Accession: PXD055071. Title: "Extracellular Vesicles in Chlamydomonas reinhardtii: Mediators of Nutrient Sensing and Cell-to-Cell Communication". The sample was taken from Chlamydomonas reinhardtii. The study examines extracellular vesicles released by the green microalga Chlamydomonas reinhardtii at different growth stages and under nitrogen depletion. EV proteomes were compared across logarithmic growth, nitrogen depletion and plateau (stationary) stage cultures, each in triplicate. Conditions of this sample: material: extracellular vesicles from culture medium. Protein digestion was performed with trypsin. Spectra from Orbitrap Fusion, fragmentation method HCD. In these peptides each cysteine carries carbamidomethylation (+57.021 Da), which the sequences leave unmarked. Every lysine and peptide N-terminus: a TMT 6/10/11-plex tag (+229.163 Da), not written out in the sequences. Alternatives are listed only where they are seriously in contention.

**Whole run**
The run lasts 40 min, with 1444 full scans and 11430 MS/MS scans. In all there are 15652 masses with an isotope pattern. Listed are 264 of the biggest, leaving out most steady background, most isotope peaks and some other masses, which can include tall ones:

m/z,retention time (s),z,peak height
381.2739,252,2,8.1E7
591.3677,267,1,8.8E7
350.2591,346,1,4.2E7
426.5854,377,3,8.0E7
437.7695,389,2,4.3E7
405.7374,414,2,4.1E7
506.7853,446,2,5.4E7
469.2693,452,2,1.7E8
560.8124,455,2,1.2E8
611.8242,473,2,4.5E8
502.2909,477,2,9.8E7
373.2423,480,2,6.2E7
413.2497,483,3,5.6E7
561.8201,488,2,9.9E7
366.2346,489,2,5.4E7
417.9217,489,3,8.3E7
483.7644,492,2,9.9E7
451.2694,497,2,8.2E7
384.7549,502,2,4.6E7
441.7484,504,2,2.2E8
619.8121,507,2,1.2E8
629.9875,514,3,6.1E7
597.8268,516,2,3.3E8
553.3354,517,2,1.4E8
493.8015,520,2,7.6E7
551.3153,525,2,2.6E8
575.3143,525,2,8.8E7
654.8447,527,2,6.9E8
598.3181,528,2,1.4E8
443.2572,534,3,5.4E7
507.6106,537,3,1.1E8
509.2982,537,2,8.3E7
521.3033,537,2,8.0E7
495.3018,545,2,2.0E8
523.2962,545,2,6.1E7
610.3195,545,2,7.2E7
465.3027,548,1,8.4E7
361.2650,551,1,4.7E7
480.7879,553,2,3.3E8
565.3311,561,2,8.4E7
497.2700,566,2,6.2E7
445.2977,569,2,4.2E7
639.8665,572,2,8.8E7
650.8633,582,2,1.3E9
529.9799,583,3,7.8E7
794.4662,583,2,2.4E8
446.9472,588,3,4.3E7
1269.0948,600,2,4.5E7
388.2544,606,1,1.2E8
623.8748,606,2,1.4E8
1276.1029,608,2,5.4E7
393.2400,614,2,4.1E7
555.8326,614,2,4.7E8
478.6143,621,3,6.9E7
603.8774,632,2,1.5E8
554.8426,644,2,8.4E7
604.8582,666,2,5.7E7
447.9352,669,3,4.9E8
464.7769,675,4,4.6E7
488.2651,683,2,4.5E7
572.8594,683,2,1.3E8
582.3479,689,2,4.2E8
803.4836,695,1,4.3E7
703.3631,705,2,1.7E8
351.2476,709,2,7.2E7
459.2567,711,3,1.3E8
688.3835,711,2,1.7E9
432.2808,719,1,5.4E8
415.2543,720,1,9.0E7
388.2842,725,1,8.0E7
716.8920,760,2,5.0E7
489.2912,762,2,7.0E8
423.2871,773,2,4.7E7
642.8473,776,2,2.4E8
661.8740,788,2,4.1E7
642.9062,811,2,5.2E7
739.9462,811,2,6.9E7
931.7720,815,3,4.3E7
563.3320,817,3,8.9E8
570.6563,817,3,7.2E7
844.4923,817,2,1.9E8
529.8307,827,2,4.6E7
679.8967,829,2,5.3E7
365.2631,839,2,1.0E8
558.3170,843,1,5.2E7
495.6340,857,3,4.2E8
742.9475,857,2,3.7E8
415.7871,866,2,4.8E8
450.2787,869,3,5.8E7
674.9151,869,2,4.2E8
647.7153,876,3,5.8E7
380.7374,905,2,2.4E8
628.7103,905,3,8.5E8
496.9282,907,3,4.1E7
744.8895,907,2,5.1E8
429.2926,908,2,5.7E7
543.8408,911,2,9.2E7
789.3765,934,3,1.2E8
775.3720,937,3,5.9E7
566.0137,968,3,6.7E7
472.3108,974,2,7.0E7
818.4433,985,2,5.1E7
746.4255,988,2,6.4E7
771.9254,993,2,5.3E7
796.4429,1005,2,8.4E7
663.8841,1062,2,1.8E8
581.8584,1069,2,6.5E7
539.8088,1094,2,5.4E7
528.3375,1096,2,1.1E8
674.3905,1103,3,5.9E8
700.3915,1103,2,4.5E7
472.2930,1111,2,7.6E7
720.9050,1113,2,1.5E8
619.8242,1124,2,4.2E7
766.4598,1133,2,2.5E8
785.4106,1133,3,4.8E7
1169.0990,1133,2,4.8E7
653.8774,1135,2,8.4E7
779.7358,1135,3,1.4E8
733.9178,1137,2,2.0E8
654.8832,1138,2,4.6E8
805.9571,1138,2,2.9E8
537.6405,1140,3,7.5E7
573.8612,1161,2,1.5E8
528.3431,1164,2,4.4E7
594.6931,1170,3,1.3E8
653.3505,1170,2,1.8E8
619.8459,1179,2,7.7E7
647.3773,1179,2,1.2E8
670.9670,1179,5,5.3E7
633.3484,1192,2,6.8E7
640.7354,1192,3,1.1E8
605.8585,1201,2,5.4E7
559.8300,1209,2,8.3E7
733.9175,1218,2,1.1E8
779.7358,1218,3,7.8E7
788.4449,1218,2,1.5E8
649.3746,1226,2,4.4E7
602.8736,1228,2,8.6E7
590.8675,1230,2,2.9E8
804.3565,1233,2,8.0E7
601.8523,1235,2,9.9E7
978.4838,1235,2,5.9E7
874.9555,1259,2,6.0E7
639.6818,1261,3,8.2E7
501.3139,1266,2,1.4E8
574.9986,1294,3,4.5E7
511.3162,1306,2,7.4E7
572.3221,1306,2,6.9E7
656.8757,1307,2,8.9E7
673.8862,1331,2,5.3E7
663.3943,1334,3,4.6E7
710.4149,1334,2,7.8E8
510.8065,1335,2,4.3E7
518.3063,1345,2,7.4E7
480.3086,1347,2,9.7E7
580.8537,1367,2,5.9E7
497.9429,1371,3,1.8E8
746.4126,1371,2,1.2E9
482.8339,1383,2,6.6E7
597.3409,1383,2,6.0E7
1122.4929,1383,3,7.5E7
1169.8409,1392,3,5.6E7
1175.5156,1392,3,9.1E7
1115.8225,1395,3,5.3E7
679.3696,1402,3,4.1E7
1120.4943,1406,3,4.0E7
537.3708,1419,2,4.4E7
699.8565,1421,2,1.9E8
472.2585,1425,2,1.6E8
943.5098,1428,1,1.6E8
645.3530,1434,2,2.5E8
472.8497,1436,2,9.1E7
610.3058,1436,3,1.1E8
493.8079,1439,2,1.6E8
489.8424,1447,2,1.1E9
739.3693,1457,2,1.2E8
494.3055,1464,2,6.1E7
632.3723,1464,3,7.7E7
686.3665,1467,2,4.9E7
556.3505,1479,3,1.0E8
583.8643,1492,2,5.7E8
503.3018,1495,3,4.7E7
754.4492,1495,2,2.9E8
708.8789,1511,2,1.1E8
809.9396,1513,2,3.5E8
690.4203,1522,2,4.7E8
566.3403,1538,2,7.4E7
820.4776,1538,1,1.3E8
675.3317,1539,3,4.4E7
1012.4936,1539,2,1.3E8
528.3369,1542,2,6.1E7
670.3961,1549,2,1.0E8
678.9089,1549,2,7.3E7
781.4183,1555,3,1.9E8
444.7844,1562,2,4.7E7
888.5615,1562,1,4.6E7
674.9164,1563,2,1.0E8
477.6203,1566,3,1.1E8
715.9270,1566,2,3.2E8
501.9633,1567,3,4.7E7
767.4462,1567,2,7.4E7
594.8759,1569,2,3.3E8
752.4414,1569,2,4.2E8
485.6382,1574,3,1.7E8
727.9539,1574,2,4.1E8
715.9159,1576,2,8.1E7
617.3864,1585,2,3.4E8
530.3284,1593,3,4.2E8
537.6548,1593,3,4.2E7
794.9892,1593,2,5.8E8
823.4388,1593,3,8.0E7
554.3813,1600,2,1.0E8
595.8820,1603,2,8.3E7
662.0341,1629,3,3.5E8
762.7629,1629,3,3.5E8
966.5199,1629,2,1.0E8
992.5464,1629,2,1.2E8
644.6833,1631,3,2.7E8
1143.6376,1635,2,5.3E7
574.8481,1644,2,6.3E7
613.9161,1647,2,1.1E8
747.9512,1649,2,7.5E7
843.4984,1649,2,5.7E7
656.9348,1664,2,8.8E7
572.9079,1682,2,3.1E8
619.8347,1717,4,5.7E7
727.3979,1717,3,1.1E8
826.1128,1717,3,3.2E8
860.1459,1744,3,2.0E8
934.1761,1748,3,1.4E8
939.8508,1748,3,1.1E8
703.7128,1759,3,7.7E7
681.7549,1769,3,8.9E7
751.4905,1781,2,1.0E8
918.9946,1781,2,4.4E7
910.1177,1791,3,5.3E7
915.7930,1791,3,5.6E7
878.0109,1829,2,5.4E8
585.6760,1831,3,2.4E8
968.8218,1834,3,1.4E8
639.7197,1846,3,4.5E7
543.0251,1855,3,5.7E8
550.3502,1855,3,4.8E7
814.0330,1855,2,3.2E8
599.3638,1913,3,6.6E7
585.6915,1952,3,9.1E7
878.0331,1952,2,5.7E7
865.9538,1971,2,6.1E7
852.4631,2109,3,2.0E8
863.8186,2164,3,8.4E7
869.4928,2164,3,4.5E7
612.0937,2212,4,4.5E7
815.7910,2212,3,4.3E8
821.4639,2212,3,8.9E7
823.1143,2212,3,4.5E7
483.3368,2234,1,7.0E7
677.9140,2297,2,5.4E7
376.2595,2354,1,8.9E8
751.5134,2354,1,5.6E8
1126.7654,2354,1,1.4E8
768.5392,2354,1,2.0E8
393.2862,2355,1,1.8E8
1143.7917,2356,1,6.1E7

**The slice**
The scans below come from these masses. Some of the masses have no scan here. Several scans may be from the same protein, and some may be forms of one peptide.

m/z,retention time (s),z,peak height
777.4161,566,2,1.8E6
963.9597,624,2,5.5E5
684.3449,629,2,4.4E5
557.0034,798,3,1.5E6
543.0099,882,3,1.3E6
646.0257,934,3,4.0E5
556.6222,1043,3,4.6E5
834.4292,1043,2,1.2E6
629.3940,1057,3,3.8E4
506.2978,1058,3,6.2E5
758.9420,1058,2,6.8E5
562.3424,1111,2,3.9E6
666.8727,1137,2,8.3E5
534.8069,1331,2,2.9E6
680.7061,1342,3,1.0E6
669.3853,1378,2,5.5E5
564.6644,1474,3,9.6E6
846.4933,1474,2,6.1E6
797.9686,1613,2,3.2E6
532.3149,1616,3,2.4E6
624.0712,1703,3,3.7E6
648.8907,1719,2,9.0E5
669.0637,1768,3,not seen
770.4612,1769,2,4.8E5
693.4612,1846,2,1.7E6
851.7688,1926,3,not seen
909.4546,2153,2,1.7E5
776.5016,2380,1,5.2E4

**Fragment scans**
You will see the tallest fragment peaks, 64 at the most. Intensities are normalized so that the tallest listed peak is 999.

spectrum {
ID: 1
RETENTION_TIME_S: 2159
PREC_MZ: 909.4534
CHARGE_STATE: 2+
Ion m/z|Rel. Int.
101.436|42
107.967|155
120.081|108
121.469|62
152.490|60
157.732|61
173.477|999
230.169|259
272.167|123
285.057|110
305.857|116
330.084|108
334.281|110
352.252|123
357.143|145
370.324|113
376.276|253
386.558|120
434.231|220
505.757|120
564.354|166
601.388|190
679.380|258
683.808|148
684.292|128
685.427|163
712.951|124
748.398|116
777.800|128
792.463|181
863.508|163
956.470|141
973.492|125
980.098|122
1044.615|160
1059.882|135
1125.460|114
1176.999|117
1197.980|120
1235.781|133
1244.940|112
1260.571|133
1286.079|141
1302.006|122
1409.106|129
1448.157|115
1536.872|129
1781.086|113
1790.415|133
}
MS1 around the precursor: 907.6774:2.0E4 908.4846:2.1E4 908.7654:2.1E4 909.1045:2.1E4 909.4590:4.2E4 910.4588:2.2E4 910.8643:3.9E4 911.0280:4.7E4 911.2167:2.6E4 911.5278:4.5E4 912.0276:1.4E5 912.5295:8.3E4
Labelled peaks: nothing assigned
ID: unknown

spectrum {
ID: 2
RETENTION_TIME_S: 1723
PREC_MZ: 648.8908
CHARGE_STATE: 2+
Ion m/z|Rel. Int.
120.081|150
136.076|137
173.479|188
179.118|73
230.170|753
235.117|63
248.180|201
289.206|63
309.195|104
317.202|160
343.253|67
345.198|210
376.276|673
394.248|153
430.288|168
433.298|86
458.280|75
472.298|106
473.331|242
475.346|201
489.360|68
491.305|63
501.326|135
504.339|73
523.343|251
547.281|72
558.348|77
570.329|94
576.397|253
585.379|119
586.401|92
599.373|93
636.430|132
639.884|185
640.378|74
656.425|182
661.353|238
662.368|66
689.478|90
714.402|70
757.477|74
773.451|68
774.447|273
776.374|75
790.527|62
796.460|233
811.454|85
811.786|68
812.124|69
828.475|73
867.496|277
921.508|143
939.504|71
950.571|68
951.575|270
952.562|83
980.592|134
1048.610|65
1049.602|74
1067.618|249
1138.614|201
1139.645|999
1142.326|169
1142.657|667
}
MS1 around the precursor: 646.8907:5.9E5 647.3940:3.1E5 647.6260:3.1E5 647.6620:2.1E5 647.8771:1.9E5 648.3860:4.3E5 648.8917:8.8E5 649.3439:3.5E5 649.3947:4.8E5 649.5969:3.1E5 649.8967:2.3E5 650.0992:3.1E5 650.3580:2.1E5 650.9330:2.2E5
Labelled peaks: 376.276 y(1)+, 523.343 y(2)+, 636.430 y(3)+, 796.460 y(4)+, 867.496 y(5)+, 980.592 y(6)+, 317.202 b(1)+, 430.288 b(2)+, 501.326 b(3)+, 661.353 b(4)+, 774.447 b(5)+, 921.508 b(6)+, 289.206 a(1)+, 473.331 a(3)+, 639.884 precursor-H2O++, 640.378 precursor-NH3++, 120.081 imm(F), 230.170 whole tag
ID: SLACIFK (secure, 99%)

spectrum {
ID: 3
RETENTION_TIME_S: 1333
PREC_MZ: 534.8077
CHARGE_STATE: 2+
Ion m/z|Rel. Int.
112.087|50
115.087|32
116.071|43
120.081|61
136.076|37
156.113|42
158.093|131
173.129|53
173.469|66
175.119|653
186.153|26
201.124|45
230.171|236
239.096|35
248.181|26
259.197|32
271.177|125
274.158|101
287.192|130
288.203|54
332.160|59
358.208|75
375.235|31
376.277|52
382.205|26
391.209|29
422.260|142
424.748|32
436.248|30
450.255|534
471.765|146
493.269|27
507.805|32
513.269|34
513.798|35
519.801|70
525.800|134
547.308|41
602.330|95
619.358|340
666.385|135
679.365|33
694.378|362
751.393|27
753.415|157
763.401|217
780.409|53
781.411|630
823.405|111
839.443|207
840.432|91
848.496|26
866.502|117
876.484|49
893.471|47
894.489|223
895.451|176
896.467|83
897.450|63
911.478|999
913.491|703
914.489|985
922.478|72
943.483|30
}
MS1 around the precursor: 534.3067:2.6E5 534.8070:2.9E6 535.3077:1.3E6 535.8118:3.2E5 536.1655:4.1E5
Labelled peaks: 175.119 y(1)+, 288.203 y(2)+, 375.235 y(3)+, 619.358 y(5)+, 287.192 b(1)+, 450.255 b(2)+, 547.308 b(3)+, 694.378 b(4)+, 781.411 b(5)+, 894.489 b(6)+, 158.093 y(1)-NH3+, 271.177 y(2)-NH3+, 358.208 y(3)-NH3+, 602.330 y(5)-NH3+, 763.401 b(5)-H2O+, 876.484 b(6)-H2O+, 259.197 a(1)+, 422.260 a(2)+, 666.385 a(4)+, 753.415 a(5)+, 866.502 a(6)+, 525.800 precursor-H2O++, 173.129 internal SL-CO, 201.124 internal SL, 332.160 internal PFS, 112.087 imm(R-NH3), 120.081 imm(F), 136.076 imm(Y), 230.171 whole tag
ID: GYPFSLR (secure, 99%)

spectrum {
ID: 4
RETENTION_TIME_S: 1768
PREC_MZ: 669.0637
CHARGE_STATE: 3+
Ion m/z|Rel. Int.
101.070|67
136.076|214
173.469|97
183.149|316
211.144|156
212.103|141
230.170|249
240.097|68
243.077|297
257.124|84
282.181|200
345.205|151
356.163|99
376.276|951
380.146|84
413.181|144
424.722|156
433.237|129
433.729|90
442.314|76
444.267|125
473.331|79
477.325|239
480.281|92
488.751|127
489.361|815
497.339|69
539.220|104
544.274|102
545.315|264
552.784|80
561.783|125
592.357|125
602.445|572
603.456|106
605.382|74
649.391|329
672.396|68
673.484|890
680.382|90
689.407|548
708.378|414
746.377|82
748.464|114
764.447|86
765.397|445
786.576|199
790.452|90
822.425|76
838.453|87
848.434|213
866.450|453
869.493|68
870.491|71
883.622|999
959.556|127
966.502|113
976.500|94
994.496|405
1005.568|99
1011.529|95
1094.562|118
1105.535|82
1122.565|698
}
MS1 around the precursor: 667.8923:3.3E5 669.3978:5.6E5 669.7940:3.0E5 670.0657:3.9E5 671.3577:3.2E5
Labelled peaks: 376.276 y(1)+, 489.361 y(2)+, 602.445 y(3)+, 673.484 y(4)+, 786.576 y(5)+, 883.622 y(6)+, 442.314 y(6)++, 444.267 b(2)+, 545.315 b(3)+, 708.378 b(4)+, 765.397 b(5)+, 866.450 b(6)+, 994.496 b(7)+, 1122.565 b(8)+, 848.434 b(6)-H2O+, 976.500 b(7)-H2O+, 1105.535 b(8)-NH3+, 680.382 a(4)+, 838.453 a(6)+, 183.149 internal PI-CO, 211.144 internal PI, 257.124 internal QQ, 282.181 internal PIA, 380.146 internal DTY, 101.070 imm(Q), 136.076 imm(Y), 230.170 whole tag
ID: VDTYGTQQPIALLK (secure, 99%)

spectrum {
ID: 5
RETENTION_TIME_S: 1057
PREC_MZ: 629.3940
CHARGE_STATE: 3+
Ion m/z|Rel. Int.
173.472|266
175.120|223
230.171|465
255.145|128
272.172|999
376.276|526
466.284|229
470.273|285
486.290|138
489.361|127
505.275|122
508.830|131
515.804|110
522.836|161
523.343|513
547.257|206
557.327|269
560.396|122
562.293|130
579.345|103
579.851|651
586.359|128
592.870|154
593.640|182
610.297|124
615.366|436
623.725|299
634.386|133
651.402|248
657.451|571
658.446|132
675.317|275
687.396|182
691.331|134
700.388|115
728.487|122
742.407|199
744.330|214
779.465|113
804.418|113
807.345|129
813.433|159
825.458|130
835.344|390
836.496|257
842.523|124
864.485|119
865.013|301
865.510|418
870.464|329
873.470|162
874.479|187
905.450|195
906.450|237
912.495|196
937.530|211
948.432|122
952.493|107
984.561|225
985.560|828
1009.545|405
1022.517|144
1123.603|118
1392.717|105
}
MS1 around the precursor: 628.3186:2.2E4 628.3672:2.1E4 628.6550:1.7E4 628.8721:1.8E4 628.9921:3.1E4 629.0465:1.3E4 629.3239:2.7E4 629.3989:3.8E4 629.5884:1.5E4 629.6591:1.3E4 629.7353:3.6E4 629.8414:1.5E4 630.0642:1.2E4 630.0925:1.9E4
Labelled peaks: 376.276 y(1)+, 489.361 y(2)+, 560.396 y(3)+, 657.451 y(4)+, 728.487 y(5)+, 842.523 y(6)+, 466.284 b(4)++, 579.851 b(6)++, 615.366 b(7)++, 623.725 precursor-NH3+++, 230.171 whole tag
ID: KETNLNAPAIK (probable, 95%)

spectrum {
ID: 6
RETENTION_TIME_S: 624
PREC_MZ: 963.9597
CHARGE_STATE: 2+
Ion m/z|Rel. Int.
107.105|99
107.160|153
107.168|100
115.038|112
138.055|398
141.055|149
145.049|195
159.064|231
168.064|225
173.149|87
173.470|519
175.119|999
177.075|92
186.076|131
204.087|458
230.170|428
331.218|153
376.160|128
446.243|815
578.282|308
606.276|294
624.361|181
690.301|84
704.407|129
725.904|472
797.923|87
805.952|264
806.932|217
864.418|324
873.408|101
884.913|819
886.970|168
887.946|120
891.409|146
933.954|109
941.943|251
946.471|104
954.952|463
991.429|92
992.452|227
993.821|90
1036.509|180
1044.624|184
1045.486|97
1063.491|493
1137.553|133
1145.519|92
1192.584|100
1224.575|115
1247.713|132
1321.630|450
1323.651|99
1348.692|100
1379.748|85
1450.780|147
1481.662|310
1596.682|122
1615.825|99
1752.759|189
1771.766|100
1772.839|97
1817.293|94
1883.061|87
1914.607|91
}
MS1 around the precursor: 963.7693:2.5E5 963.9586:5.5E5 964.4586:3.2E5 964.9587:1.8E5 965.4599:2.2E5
Labelled peaks: 175.119 y(1)+, 864.418 y(7)+, 1036.509 y(9)+, 1137.553 y(10)+, 1224.575 y(11)+, 1321.630 y(12)+, 1481.662 y(13)+, 1596.682 y(14)+, 331.218 b(1)+, 446.243 b(2)+, 606.276 b(3)+, 891.409 b(6)+, 992.452 b(7)+, 1063.491 b(8)+, 376.160 y(2)-NH3+, 873.408 b(6)-H2O+, 1045.486 b(8)-H2O+, 578.282 a(3)+, 954.952 precursor-H2O++, 230.170 whole tag
ID: TDCPSTTAPSSTVW[+31.9898]R (probable, 90%)

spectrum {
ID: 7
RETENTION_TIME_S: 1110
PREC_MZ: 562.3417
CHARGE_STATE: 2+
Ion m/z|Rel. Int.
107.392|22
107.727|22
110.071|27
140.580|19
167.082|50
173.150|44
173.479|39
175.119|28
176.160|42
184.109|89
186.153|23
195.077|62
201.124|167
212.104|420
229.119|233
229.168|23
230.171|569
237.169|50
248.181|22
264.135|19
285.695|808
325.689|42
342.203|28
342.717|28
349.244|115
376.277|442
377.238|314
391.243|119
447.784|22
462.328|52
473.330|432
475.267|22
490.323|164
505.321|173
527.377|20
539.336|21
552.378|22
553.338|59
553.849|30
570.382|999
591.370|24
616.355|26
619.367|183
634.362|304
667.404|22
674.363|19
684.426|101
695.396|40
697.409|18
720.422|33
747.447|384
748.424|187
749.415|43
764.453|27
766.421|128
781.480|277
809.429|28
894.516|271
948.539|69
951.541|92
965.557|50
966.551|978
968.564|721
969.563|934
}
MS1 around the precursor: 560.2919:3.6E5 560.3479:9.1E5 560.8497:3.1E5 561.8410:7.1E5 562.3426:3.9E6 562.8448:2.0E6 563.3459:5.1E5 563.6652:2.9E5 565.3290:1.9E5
Labelled peaks: nothing assigned
ID: unassigned

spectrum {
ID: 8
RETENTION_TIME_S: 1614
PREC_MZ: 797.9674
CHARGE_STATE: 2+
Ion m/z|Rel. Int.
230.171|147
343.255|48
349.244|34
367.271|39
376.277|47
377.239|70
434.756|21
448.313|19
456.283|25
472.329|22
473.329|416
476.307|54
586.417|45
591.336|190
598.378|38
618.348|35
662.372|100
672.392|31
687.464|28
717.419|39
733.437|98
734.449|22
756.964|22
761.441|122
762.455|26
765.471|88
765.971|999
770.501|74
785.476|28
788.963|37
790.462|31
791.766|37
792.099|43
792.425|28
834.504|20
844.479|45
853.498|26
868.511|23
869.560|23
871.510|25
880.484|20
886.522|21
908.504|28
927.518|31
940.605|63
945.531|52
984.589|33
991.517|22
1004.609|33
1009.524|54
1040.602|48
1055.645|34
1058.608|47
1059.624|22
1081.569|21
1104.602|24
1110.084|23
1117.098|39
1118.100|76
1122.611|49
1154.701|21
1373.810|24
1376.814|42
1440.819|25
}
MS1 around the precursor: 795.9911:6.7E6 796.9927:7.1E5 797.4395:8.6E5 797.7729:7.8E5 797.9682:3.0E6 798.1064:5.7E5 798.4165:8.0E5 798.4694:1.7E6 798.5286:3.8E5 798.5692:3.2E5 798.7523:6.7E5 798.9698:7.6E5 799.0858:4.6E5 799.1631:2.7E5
Labelled peaks: 376.277 y(1)+, 473.329 y(2)+, 586.417 y(3)+, 687.464 y(4)+, 834.504 y(5)+, 1004.609 y(7)+, 377.239 b(1)+, 476.307 b(2)+, 591.336 b(3)+, 662.372 b(4)+, 761.441 b(5)+, 1009.524 b(7)+, 1122.611 b(8)+, 770.501 y(5)-CH4SO+, 940.605 y(7)-CH4SO+, 1154.701 y(9)-CH4SO+, 844.479 b(6)-CH4SO+, 945.531 b(7)-CH4SO+, 991.517 b(7)-H2O+, 1058.608 b(8)-CH4SO+, 1104.602 b(8)-H2O+, 349.244 a(1)+, 448.313 a(2)+, 765.971 precursor-CH4SO++, 788.963 precursor-H2O++, 230.171 whole tag
ID: FVDAVM[+15.9949]TIPK (secure, 99%)

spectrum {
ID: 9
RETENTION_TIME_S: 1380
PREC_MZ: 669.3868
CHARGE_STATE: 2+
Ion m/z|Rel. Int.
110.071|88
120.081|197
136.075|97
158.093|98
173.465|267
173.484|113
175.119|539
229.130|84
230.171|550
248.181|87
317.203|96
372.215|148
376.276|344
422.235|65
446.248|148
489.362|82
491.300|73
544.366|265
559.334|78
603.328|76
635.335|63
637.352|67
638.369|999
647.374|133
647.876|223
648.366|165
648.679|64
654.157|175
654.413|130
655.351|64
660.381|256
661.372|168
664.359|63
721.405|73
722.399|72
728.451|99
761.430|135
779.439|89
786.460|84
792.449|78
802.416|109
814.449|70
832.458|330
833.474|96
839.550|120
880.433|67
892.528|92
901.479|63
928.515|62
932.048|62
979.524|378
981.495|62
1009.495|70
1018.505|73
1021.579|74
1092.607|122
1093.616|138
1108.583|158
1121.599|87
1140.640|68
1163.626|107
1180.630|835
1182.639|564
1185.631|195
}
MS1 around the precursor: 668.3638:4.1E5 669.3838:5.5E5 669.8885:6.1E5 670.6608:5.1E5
Labelled peaks: 175.119 y(1)+, 779.439 y(7)+, 892.528 y(8)+, 1021.579 y(9)+, 317.203 b(1)+, 446.248 b(2)+, 559.334 b(3)+, 660.381 b(4)+, 761.430 b(5)+, 832.458 b(6)+, 979.524 b(7)+, 1092.607 b(8)+, 158.093 y(1)-NH3+, 229.130 y(2)-NH3+, 661.372 y(6)-NH3+, 814.449 b(6)-H2O+, 120.081 imm(F), 230.171 whole tag, 1093.616 b(8)+ isotope
ID: SELTTAFIAR (secure, 99%)

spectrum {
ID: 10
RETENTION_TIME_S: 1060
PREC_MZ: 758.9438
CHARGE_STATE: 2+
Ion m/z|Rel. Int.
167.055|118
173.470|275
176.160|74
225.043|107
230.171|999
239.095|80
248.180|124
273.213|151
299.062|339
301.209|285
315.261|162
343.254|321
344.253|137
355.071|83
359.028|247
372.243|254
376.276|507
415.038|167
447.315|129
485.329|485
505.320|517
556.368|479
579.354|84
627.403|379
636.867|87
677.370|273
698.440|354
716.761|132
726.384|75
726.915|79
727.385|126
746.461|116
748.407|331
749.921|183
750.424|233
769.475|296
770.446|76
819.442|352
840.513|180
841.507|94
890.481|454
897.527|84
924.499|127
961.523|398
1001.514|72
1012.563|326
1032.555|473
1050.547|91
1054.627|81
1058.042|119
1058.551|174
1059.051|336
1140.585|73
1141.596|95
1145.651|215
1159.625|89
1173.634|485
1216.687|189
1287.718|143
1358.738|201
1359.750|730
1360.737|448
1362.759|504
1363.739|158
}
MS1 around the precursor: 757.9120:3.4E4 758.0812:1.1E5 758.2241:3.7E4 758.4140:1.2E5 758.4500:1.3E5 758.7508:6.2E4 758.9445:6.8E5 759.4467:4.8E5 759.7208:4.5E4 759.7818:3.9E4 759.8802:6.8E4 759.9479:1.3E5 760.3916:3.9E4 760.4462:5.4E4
Labelled peaks: 376.276 y(1)+, 505.320 y(2)+, 677.370 y(4)+, 748.407 y(5)+, 819.442 y(6)+, 890.481 y(7)+, 961.523 y(8)+, 1032.555 y(9)+, 1145.651 y(10)+, 1216.687 y(11)+, 301.209 b(1)+, 372.243 b(2)+, 485.329 b(3)+, 556.368 b(4)+, 627.403 b(5)+, 698.440 b(6)+, 769.475 b(7)+, 840.513 b(8)+, 897.527 b(9)+, 1012.563 b(10)+, 1141.596 b(11)+, 273.213 a(1)+, 344.253 a(2)+, 750.424 precursor-NH3++, 230.171 whole tag
ID: AALAAAAAGDEK (secure, 99%)

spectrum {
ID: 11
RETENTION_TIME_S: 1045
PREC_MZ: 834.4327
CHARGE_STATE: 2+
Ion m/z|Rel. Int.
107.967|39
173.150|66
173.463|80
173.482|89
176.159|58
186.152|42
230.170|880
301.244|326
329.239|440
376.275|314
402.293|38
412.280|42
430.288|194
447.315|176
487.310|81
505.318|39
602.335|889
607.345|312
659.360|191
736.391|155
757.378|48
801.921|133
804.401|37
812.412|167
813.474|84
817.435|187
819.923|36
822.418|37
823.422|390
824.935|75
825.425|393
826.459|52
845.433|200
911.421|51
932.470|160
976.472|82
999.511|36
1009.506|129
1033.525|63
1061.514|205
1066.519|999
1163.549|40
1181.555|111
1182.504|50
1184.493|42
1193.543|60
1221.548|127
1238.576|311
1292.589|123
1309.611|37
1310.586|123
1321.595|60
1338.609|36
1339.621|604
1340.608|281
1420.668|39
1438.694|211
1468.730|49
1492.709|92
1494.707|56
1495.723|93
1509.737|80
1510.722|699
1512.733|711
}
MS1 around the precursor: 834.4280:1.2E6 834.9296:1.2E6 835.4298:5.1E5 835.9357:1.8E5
Labelled peaks: 376.275 y(1)+, 447.315 y(2)+, 607.345 y(3)+, 736.391 y(4)+, 823.422 y(5)+, 1009.506 y(6)+, 1066.519 y(7)+, 1181.555 y(8)+, 1238.576 y(9)+, 1339.621 y(10)+, 329.239 b(1)+, 430.288 b(2)+, 487.310 b(3)+, 602.335 b(4)+, 659.360 b(5)+, 845.433 b(6)+, 932.470 b(7)+, 1061.514 b(8)+, 1221.548 b(9)+, 1292.589 b(10)+, 1163.549 y(8)-H2O+, 1321.595 y(10)-H2O+, 412.280 b(2)-H2O+, 301.244 a(1)+, 402.293 a(2)+, 1033.525 a(8)+, 1193.543 a(9)+, 825.425 precursor-H2O++, 230.170 whole tag
ID: VTGDGWSECAK (probable, 90%)

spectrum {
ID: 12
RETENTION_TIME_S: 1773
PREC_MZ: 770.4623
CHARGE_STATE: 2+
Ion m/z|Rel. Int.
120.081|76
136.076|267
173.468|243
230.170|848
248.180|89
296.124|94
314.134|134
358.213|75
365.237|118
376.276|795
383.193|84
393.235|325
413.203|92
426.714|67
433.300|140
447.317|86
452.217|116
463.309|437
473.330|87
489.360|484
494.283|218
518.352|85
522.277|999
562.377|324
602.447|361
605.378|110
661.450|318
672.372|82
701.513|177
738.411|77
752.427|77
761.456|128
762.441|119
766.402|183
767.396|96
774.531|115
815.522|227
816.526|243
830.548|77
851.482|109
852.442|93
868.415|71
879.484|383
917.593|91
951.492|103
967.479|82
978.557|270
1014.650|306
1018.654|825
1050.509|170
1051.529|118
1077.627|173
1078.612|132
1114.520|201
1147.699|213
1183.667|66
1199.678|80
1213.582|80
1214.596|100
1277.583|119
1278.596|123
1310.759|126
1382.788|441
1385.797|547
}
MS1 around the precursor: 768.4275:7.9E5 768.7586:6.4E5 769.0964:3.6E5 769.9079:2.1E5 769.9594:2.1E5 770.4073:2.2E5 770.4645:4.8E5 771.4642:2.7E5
Labelled peaks: 376.276 y(1)+, 463.309 y(2)+, 562.377 y(3)+, 661.450 y(4)+, 774.531 y(5)+, 1018.654 y(7)+, 1147.699 y(8)+, 393.235 b(1)+, 522.277 b(2)+, 766.402 b(4)+, 879.484 b(5)+, 978.557 b(6)+, 1077.627 b(7)+, 365.237 a(1)+, 494.283 a(2)+, 761.456 precursor-H2O++, 358.213 internal PFI, 120.081 imm(F), 136.076 imm(Y), 230.170 whole tag
ID: YEPFIVVSK (secure, 99%)

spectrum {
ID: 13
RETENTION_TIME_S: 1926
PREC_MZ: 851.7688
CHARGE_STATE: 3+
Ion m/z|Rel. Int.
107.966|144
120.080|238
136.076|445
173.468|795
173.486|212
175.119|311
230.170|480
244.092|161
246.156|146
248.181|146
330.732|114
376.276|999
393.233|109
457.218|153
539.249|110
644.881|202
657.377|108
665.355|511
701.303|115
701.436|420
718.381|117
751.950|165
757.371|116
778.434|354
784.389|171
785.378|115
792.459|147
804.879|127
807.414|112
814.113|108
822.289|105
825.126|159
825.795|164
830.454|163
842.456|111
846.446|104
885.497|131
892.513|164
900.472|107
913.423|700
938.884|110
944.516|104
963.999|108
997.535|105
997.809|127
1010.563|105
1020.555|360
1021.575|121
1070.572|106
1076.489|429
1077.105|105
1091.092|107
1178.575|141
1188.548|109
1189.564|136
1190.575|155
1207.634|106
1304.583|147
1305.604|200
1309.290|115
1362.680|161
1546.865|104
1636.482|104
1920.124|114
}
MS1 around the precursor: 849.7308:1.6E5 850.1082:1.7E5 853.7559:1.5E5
Labelled peaks: 376.276 y(1)+, 665.355 y(3)+, 778.434 y(4)+, 1020.555 y(6)+, 393.233 b(1)+, 784.389 b(5)+, 913.423 b(6)+, 1076.489 b(7)+, 1189.564 b(8)+, 1304.583 b(9)+, 136.076 imm(Y), 230.170 whole tag, 1190.575 b(8)+ isotope
ID: YYGGNEYIDQVELLCEK isolated at M+2 (secure, 99%)

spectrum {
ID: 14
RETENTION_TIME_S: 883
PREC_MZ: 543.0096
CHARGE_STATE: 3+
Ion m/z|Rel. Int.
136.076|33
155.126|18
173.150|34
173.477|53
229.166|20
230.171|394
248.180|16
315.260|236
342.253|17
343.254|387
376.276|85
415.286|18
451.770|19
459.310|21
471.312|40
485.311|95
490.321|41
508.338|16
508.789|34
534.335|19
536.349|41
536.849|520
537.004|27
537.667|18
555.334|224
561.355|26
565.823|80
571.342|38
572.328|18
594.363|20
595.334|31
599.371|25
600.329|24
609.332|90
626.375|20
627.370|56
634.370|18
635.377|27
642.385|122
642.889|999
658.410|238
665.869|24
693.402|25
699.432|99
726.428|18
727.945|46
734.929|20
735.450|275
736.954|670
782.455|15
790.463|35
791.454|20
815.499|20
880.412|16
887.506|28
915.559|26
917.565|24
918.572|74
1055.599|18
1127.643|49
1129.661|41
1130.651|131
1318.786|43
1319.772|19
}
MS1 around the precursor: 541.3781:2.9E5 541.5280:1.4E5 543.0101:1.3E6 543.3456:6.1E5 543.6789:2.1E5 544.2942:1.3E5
Labelled peaks: 376.276 y(1)+, 490.321 y(2)+, 561.355 y(3)+, 658.410 y(4)+, 508.338 y(5)++, 536.849 y(6)++, 594.363 y(7)++, 642.889 y(8)++, 343.254 b(1)+, 555.334 b(3)+, 485.311 b(5)++, 626.375 b(8)++, 634.370 y(8)-NH3++, 315.260 a(1)+, 537.004 precursor-H2O+++, 415.286 internal GK, 627.370 internal PDGK, 230.171 whole tag
ID: IPDGKPANK (secure, 99%)

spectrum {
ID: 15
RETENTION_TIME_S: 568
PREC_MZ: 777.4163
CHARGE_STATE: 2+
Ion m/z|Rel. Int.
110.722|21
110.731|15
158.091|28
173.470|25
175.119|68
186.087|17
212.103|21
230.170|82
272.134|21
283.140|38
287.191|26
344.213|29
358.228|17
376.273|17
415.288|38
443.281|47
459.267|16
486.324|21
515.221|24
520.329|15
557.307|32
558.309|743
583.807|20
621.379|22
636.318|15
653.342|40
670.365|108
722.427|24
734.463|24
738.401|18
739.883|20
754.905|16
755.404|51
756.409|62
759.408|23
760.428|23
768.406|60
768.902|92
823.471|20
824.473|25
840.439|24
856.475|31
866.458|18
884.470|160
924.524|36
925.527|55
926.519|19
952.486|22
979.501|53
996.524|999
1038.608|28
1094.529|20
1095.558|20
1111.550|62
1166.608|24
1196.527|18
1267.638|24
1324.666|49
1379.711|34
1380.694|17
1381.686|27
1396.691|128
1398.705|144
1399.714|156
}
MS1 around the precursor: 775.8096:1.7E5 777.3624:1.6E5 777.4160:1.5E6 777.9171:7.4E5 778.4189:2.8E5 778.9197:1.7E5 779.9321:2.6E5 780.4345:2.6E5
Labelled peaks: 175.119 y(1)+, 459.267 y(4)+, 670.365 y(6)+, 996.524 y(9)+, 1111.550 y(10)+, 1267.638 y(12)+, 287.191 b(1)+, 344.213 b(2)+, 443.281 b(3)+, 558.309 b(4)+, 756.409 b(6)+, 884.470 b(7)+, 1095.558 b(9)+, 1166.608 b(10)+, 1379.711 b(12)+, 158.091 y(1)-NH3+, 272.134 y(2)-NH3+, 653.342 y(6)-NH3+, 979.501 y(9)-NH3+, 1094.529 y(10)-NH3+, 738.401 b(6)-H2O+, 866.458 b(7)-H2O+, 415.288 a(3)+, 856.475 a(7)+, 768.406 precursor-H2O++, 768.902 precursor-NH3++, 186.087 internal NA, 212.103 internal PN, 283.140 internal PNA, 230.170 whole tag
ID: GGVDPTQPNAVNR (secure, 99%)

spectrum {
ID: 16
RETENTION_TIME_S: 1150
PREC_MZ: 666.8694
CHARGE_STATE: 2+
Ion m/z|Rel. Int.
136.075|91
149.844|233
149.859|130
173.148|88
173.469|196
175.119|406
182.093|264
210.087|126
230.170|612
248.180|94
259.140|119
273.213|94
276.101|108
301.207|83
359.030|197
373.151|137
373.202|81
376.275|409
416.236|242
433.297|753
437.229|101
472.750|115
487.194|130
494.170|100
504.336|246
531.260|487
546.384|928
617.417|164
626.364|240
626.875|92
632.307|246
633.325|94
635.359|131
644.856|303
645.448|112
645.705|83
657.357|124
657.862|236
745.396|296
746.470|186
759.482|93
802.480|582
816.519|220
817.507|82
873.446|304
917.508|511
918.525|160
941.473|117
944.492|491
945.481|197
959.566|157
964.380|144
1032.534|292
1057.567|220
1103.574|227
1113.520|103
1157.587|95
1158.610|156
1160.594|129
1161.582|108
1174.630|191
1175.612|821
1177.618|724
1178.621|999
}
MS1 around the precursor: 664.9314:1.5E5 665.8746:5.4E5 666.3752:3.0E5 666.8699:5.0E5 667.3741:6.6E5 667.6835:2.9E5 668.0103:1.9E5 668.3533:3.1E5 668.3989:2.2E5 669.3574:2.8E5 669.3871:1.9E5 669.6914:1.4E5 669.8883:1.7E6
Labelled peaks: 175.119 y(1)+, 802.480 y(7)+, 917.508 y(8)+, 1032.534 y(9)+, 301.207 b(1)+, 416.236 b(2)+, 531.260 b(3)+, 632.307 b(4)+, 745.396 b(5)+, 873.446 b(6)+, 944.492 b(7)+, 1057.567 b(8)+, 1158.610 b(9)+, 259.140 y(2)-NH3+, 273.213 a(1)+, 657.862 precursor-H2O++, 230.170 whole tag
ID: ADDTLQALTR (secure, 99%)

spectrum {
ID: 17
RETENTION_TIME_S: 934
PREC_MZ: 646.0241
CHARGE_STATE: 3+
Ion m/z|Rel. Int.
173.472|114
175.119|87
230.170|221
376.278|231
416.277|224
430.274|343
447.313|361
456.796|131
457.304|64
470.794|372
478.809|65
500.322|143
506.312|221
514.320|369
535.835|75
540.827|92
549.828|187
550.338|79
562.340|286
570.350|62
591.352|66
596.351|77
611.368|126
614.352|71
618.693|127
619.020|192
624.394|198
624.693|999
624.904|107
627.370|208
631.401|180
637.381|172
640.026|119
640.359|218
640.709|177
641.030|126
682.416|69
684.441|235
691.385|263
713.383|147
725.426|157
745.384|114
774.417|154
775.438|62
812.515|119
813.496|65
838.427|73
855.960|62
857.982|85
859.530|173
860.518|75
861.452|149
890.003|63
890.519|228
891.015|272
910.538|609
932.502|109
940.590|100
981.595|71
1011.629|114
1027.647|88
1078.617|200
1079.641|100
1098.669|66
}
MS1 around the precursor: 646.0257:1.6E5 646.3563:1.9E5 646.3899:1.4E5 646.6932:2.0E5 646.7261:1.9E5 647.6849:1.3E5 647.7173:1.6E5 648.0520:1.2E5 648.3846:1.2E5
Labelled peaks: 376.278 y(1)+, 447.313 y(2)+, 562.340 y(3)+, 691.385 y(4)+, 838.427 y(5)+, 812.515 b(5)+, 940.590 b(6)+, 470.794 b(6)++, 1011.629 b(7)+, 506.312 b(7)++, 549.828 b(8)++, 745.384 b(11)++, 774.417 y(5)-CH4SO+, 861.452 y(6)-CH4SO+, 611.368 b(3)-NH3+, 682.416 b(4)-NH3+, 540.827 b(8)-H2O++, 614.352 b(9)-H2O++, 624.693 precursor-CH4SO+++, 640.026 precursor-H2O+++, 640.359 precursor-NH3+++, 230.170 whole tag
ID: RLEALQASM[+15.9949]EDAK (secure, 99%)

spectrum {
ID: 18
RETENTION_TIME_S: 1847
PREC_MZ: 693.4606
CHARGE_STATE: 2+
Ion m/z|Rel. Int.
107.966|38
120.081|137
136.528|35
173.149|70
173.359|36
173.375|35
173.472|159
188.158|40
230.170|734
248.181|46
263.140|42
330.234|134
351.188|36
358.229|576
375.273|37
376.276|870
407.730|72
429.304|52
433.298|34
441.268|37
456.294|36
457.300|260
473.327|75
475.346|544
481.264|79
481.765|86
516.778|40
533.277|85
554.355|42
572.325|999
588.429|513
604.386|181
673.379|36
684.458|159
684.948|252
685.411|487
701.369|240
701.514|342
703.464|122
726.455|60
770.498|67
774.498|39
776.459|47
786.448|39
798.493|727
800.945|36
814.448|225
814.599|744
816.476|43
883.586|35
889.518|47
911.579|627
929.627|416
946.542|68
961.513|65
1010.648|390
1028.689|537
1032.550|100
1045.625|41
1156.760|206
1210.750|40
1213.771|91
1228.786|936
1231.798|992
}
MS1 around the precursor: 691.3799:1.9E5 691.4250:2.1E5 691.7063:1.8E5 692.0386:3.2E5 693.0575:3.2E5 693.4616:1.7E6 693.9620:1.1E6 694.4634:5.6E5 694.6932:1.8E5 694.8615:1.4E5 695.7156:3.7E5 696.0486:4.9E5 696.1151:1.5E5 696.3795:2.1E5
Labelled peaks: 376.276 y(1)+, 475.346 y(2)+, 588.429 y(3)+, 701.514 y(4)+, 814.599 y(5)+, 929.627 y(6)+, 1028.689 y(7)+, 358.229 b(1)+, 457.300 b(2)+, 572.325 b(3)+, 685.411 b(4)+, 798.493 b(5)+, 911.579 b(6)+, 1010.648 b(7)+, 330.234 a(1)+, 429.304 a(2)+, 770.498 a(5)+, 883.586 a(6)+, 684.458 precursor-H2O++, 684.948 precursor-NH3++, 441.268 internal VDLL, 230.170 whole tag
ID: QVDLLLVK (secure, 99%)
Probably mixed in: TSDPAIFAVGDAVEVK, 3+, precursor 693.06. Ions: 533.277 b(3)+, 604.386 y(3)+, 701.369 b(5)+, 774.498 y(5)+, 814.448 b(6)+, 889.518 y(6)+, 946.542 y(7)+

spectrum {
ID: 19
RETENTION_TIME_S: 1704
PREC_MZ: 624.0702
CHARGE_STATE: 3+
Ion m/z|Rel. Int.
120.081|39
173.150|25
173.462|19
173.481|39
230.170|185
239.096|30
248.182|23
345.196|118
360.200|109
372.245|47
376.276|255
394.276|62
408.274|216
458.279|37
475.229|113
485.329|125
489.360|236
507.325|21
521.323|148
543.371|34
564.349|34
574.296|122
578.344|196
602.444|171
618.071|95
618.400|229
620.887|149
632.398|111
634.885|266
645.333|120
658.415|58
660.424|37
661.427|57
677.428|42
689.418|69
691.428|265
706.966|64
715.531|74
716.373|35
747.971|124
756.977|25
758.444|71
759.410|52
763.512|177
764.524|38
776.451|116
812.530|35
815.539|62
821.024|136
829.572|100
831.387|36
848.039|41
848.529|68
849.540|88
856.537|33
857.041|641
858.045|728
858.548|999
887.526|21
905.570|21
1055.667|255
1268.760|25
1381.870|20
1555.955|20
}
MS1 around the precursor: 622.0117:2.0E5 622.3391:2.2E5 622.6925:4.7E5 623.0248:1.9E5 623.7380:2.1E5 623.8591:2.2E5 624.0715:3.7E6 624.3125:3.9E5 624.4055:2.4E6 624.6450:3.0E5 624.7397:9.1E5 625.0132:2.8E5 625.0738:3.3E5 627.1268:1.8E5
Labelled peaks: 376.276 y(1)+, 489.360 y(2)+, 602.444 y(3)+, 715.531 y(4)+, 829.572 y(5)+, 1055.667 y(7)+, 706.966 y(8)++, 763.512 y(9)++, 345.196 b(1)+, 458.279 b(2)+, 815.539 b(3)+, 408.274 b(3)++, 521.323 b(5)++, 578.344 b(6)++, 1268.760 b(7)+, 634.885 b(7)++, 691.428 b(8)++, 747.971 b(9)++, 618.071 precursor-H2O+++, 618.400 precursor-NH3+++, 230.170 whole tag
ID: DLKPENLLLK (probable, 95%)

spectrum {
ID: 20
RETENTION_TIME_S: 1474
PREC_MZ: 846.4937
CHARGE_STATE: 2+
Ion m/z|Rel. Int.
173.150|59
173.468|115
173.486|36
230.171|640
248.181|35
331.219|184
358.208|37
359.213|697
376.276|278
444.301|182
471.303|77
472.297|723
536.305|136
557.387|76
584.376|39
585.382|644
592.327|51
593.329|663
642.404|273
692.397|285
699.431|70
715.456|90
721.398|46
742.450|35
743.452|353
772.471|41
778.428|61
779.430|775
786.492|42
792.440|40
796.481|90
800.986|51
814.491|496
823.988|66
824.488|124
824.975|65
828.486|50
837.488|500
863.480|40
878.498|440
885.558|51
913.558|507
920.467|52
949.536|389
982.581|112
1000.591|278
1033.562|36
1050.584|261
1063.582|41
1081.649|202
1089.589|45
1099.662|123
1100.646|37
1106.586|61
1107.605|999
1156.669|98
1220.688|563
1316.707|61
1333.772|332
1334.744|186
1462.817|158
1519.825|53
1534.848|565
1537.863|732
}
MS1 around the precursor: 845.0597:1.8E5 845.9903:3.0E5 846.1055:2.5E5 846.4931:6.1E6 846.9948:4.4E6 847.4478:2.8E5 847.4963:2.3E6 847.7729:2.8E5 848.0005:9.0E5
Labelled peaks: 376.276 y(1)+, 536.305 y(2)+, 593.329 y(3)+, 692.397 y(4)+, 779.430 y(5)+, 878.498 y(6)+, 949.536 y(7)+, 1050.584 y(8)+, 1107.605 y(9)+, 1220.688 y(10)+, 1333.772 y(11)+, 359.213 b(1)+, 472.297 b(2)+, 585.382 b(3)+, 642.404 b(4)+, 743.452 b(5)+, 814.491 b(6)+, 913.558 b(7)+, 1000.591 b(8)+, 1099.662 b(9)+, 1156.669 b(10)+, 1316.707 b(11)+, 1033.562 y(8)-NH3+, 1089.589 y(9)-H2O+, 796.481 b(6)-H2O+, 982.581 b(8)-H2O+, 1081.649 b(9)-H2O+, 331.219 a(1)+, 444.301 a(2)+, 557.387 a(3)+, 715.456 a(5)+, 786.492 a(6)+, 885.558 a(7)+, 837.488 precursor-H2O++, 230.171 whole tag
ID: EILGTAVSVGCK (secure, 99%)

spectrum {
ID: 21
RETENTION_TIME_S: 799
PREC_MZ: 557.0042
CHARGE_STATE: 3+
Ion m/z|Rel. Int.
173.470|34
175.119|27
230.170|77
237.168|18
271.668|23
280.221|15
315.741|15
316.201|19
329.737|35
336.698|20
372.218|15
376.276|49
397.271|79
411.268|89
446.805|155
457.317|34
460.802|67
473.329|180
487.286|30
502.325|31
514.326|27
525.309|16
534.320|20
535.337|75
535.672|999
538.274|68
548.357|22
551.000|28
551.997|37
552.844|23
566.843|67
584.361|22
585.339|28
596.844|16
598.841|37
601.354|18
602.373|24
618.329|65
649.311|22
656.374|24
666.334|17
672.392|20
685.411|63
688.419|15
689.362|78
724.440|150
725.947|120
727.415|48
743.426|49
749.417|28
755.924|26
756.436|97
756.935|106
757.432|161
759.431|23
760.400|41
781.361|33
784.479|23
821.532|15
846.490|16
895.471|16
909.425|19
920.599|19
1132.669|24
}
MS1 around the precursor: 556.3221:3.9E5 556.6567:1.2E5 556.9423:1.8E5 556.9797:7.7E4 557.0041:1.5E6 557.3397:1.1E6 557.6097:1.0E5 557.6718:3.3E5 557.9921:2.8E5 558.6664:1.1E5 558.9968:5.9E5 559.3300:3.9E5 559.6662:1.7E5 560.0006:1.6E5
Labelled peaks: 376.276 y(1)+, 473.329 y(2)+, 237.168 y(2)++, 602.373 y(3)+, 329.737 b(2)++, 821.532 b(3)+, 411.268 b(3)++, 920.599 b(4)+, 460.802 b(4)++, 534.320 b(5)++, 598.841 b(6)++, 584.361 y(3)-H2O+, 585.339 y(3)-NH3+, 685.411 y(4)-CH4SO+, 784.479 y(5)-CH4SO+, 535.672 precursor-CH4SO+++, 551.000 precursor-H2O+++, 230.170 whole tag
ID: KAYVM[+15.9949]EPK (secure, 99%)

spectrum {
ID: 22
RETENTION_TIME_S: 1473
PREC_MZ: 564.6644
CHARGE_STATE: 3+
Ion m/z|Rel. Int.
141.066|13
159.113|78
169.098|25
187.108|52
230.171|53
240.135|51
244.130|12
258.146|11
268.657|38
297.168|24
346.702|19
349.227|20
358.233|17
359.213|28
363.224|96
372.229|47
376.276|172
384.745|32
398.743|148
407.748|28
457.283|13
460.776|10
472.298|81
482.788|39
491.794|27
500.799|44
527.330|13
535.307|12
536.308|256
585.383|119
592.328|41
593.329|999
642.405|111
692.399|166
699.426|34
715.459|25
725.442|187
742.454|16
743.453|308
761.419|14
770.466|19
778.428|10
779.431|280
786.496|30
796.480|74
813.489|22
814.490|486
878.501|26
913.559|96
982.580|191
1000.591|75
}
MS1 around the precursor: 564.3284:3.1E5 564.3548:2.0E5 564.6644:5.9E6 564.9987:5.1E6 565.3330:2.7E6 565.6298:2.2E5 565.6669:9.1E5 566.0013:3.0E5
The same neutral mass as scan 20, in a different charge state and at about the same time. Shared peaks include scan 20's b(7)+, b(8)+, y(1)+, y(2)+, y(3)+, y(4)+, y(5)+ and y(6)+.
Labelled peaks: 376.276 y(1)+, 536.308 y(2)+, 268.657 y(2)++, 593.329 y(3)+, 297.168 y(3)++, 692.399 y(4)+, 346.702 y(4)++, 779.431 y(5)+, 878.501 y(6)+, 359.213 b(1)+, 472.298 b(2)+, 585.383 b(3)+, 642.405 b(4)+, 743.453 b(5)+, 814.490 b(6)+, 913.559 b(7)+, 1000.591 b(8)+, 761.419 y(5)-H2O+, 725.442 b(5)-H2O+, 796.480 b(6)-H2O+, 982.580 b(8)-H2O+, 715.459 a(5)+, 786.496 a(6)+, 159.113 internal VS-CO, 169.098 internal VS-H2O, 187.108 internal VS, 240.135 internal AVS-H2O, 244.130 internal SVG, 258.146 internal AVS, 230.171 whole tag
ID: EILGTAVSVGCK (secure, 99%)

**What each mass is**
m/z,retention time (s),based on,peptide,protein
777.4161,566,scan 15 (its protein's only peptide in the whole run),GGVDPTQPNAVNR,Ion transport domain-containing protein (A0A2K3D9A7) (rests on one peptide)
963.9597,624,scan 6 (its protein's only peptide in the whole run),TDCPSTTAPSSTVW[+31.9898]R,Uncharacterized protein (A8HP72) (rests on one peptide)
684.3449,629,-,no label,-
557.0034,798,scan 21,KAYVM[+15.9949]EPK,"30S ribosomal protein S16, chloroplastic (A8JDN8)"
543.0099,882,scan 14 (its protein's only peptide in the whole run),IPDGKPANK,ppa1 (rests on one peptide)
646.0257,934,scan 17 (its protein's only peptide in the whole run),RLEALQASM[+15.9949]EDAK,ARSA1 (rests on one peptide)
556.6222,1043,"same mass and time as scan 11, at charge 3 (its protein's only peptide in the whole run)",VTGDGWSECAK,procollagen-proline 4-dioxygenase (A8J7D3) (rests on one peptide)
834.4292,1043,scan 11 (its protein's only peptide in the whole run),VTGDGWSECAK,procollagen-proline 4-dioxygenase (A8J7D3) (rests on one peptide)
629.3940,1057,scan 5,KETNLNAPAIK,"30S ribosomal protein S16, chloroplastic (A8JDN8)"
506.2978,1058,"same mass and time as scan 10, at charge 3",AALAAAAAGDEK,1-phosphatidylinositol 4-kinase (A0A2K3DS70)
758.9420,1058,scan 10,AALAAAAAGDEK,1-phosphatidylinositol 4-kinase (A0A2K3DS70)
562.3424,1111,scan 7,no label,-
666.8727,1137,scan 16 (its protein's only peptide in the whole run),ADDTLQALTR,Uncharacterized protein (A8IRC0) (rests on one peptide)
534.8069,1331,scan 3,GYPFSLR,EZY11
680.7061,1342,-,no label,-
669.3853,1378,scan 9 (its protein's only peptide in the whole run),SELTTAFIAR,Uncharacterized protein (A0A2K3DNT9) (rests on one peptide)
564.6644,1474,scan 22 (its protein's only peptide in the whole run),EILGTAVSVGCK,RPL12 (rests on one peptide)
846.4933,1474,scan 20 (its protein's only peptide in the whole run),EILGTAVSVGCK,RPL12 (rests on one peptide)
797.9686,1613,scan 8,FVDAVM[+15.9949]TIPK,EZY11
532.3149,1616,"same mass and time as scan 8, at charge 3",FVDAVM[+15.9949]TIPK,EZY11
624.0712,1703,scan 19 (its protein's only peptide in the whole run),DLKPENLLLK,Uncharacterized protein (A8IA26) (rests on one peptide)
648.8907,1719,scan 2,SLACIFK,1-phosphatidylinositol 4-kinase (A0A2K3DS70)
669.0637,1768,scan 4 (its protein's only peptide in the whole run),VDTYGTQQPIALLK,DHC1 (rests on one peptide)
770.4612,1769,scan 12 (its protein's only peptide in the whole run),YEPFIVVSK,Surfeit locus 2 (A0A2K3DUD4) (rests on one peptide)
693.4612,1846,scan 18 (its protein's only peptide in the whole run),QVDLLLVK,Uncharacterized protein (A8IW47) (rests on one peptide)
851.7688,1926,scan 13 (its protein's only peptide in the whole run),YYGGNEYIDQVELLCEK isolated at M+2,Serine hydroxymethyltransferase (A8J4R9) (rests on one peptide)
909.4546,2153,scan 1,no label,-
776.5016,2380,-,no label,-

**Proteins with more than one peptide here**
- Scans 2 and 10: 2 peptides of 1-phosphatidylinositol 4-kinase (CHLRE_05g245550v5, A0A2K3DS70). These scans cover residues 239-250 and 2066-2072 of its 2328 residues.
- Scans 3 and 8: 2 peptides of UDP-arabinopyranose mutase (EZY11, A2PZC2). These scans cover residues 146-152 and 186-195 of its 344 residues.
- Scans 5 and 21: 2 peptides of 30S ribosomal protein S16, chloroplastic (CHLRE_12g494450v5, A8JDN8). These scans cover residues 79-89 and 108-115 of its 128 residues.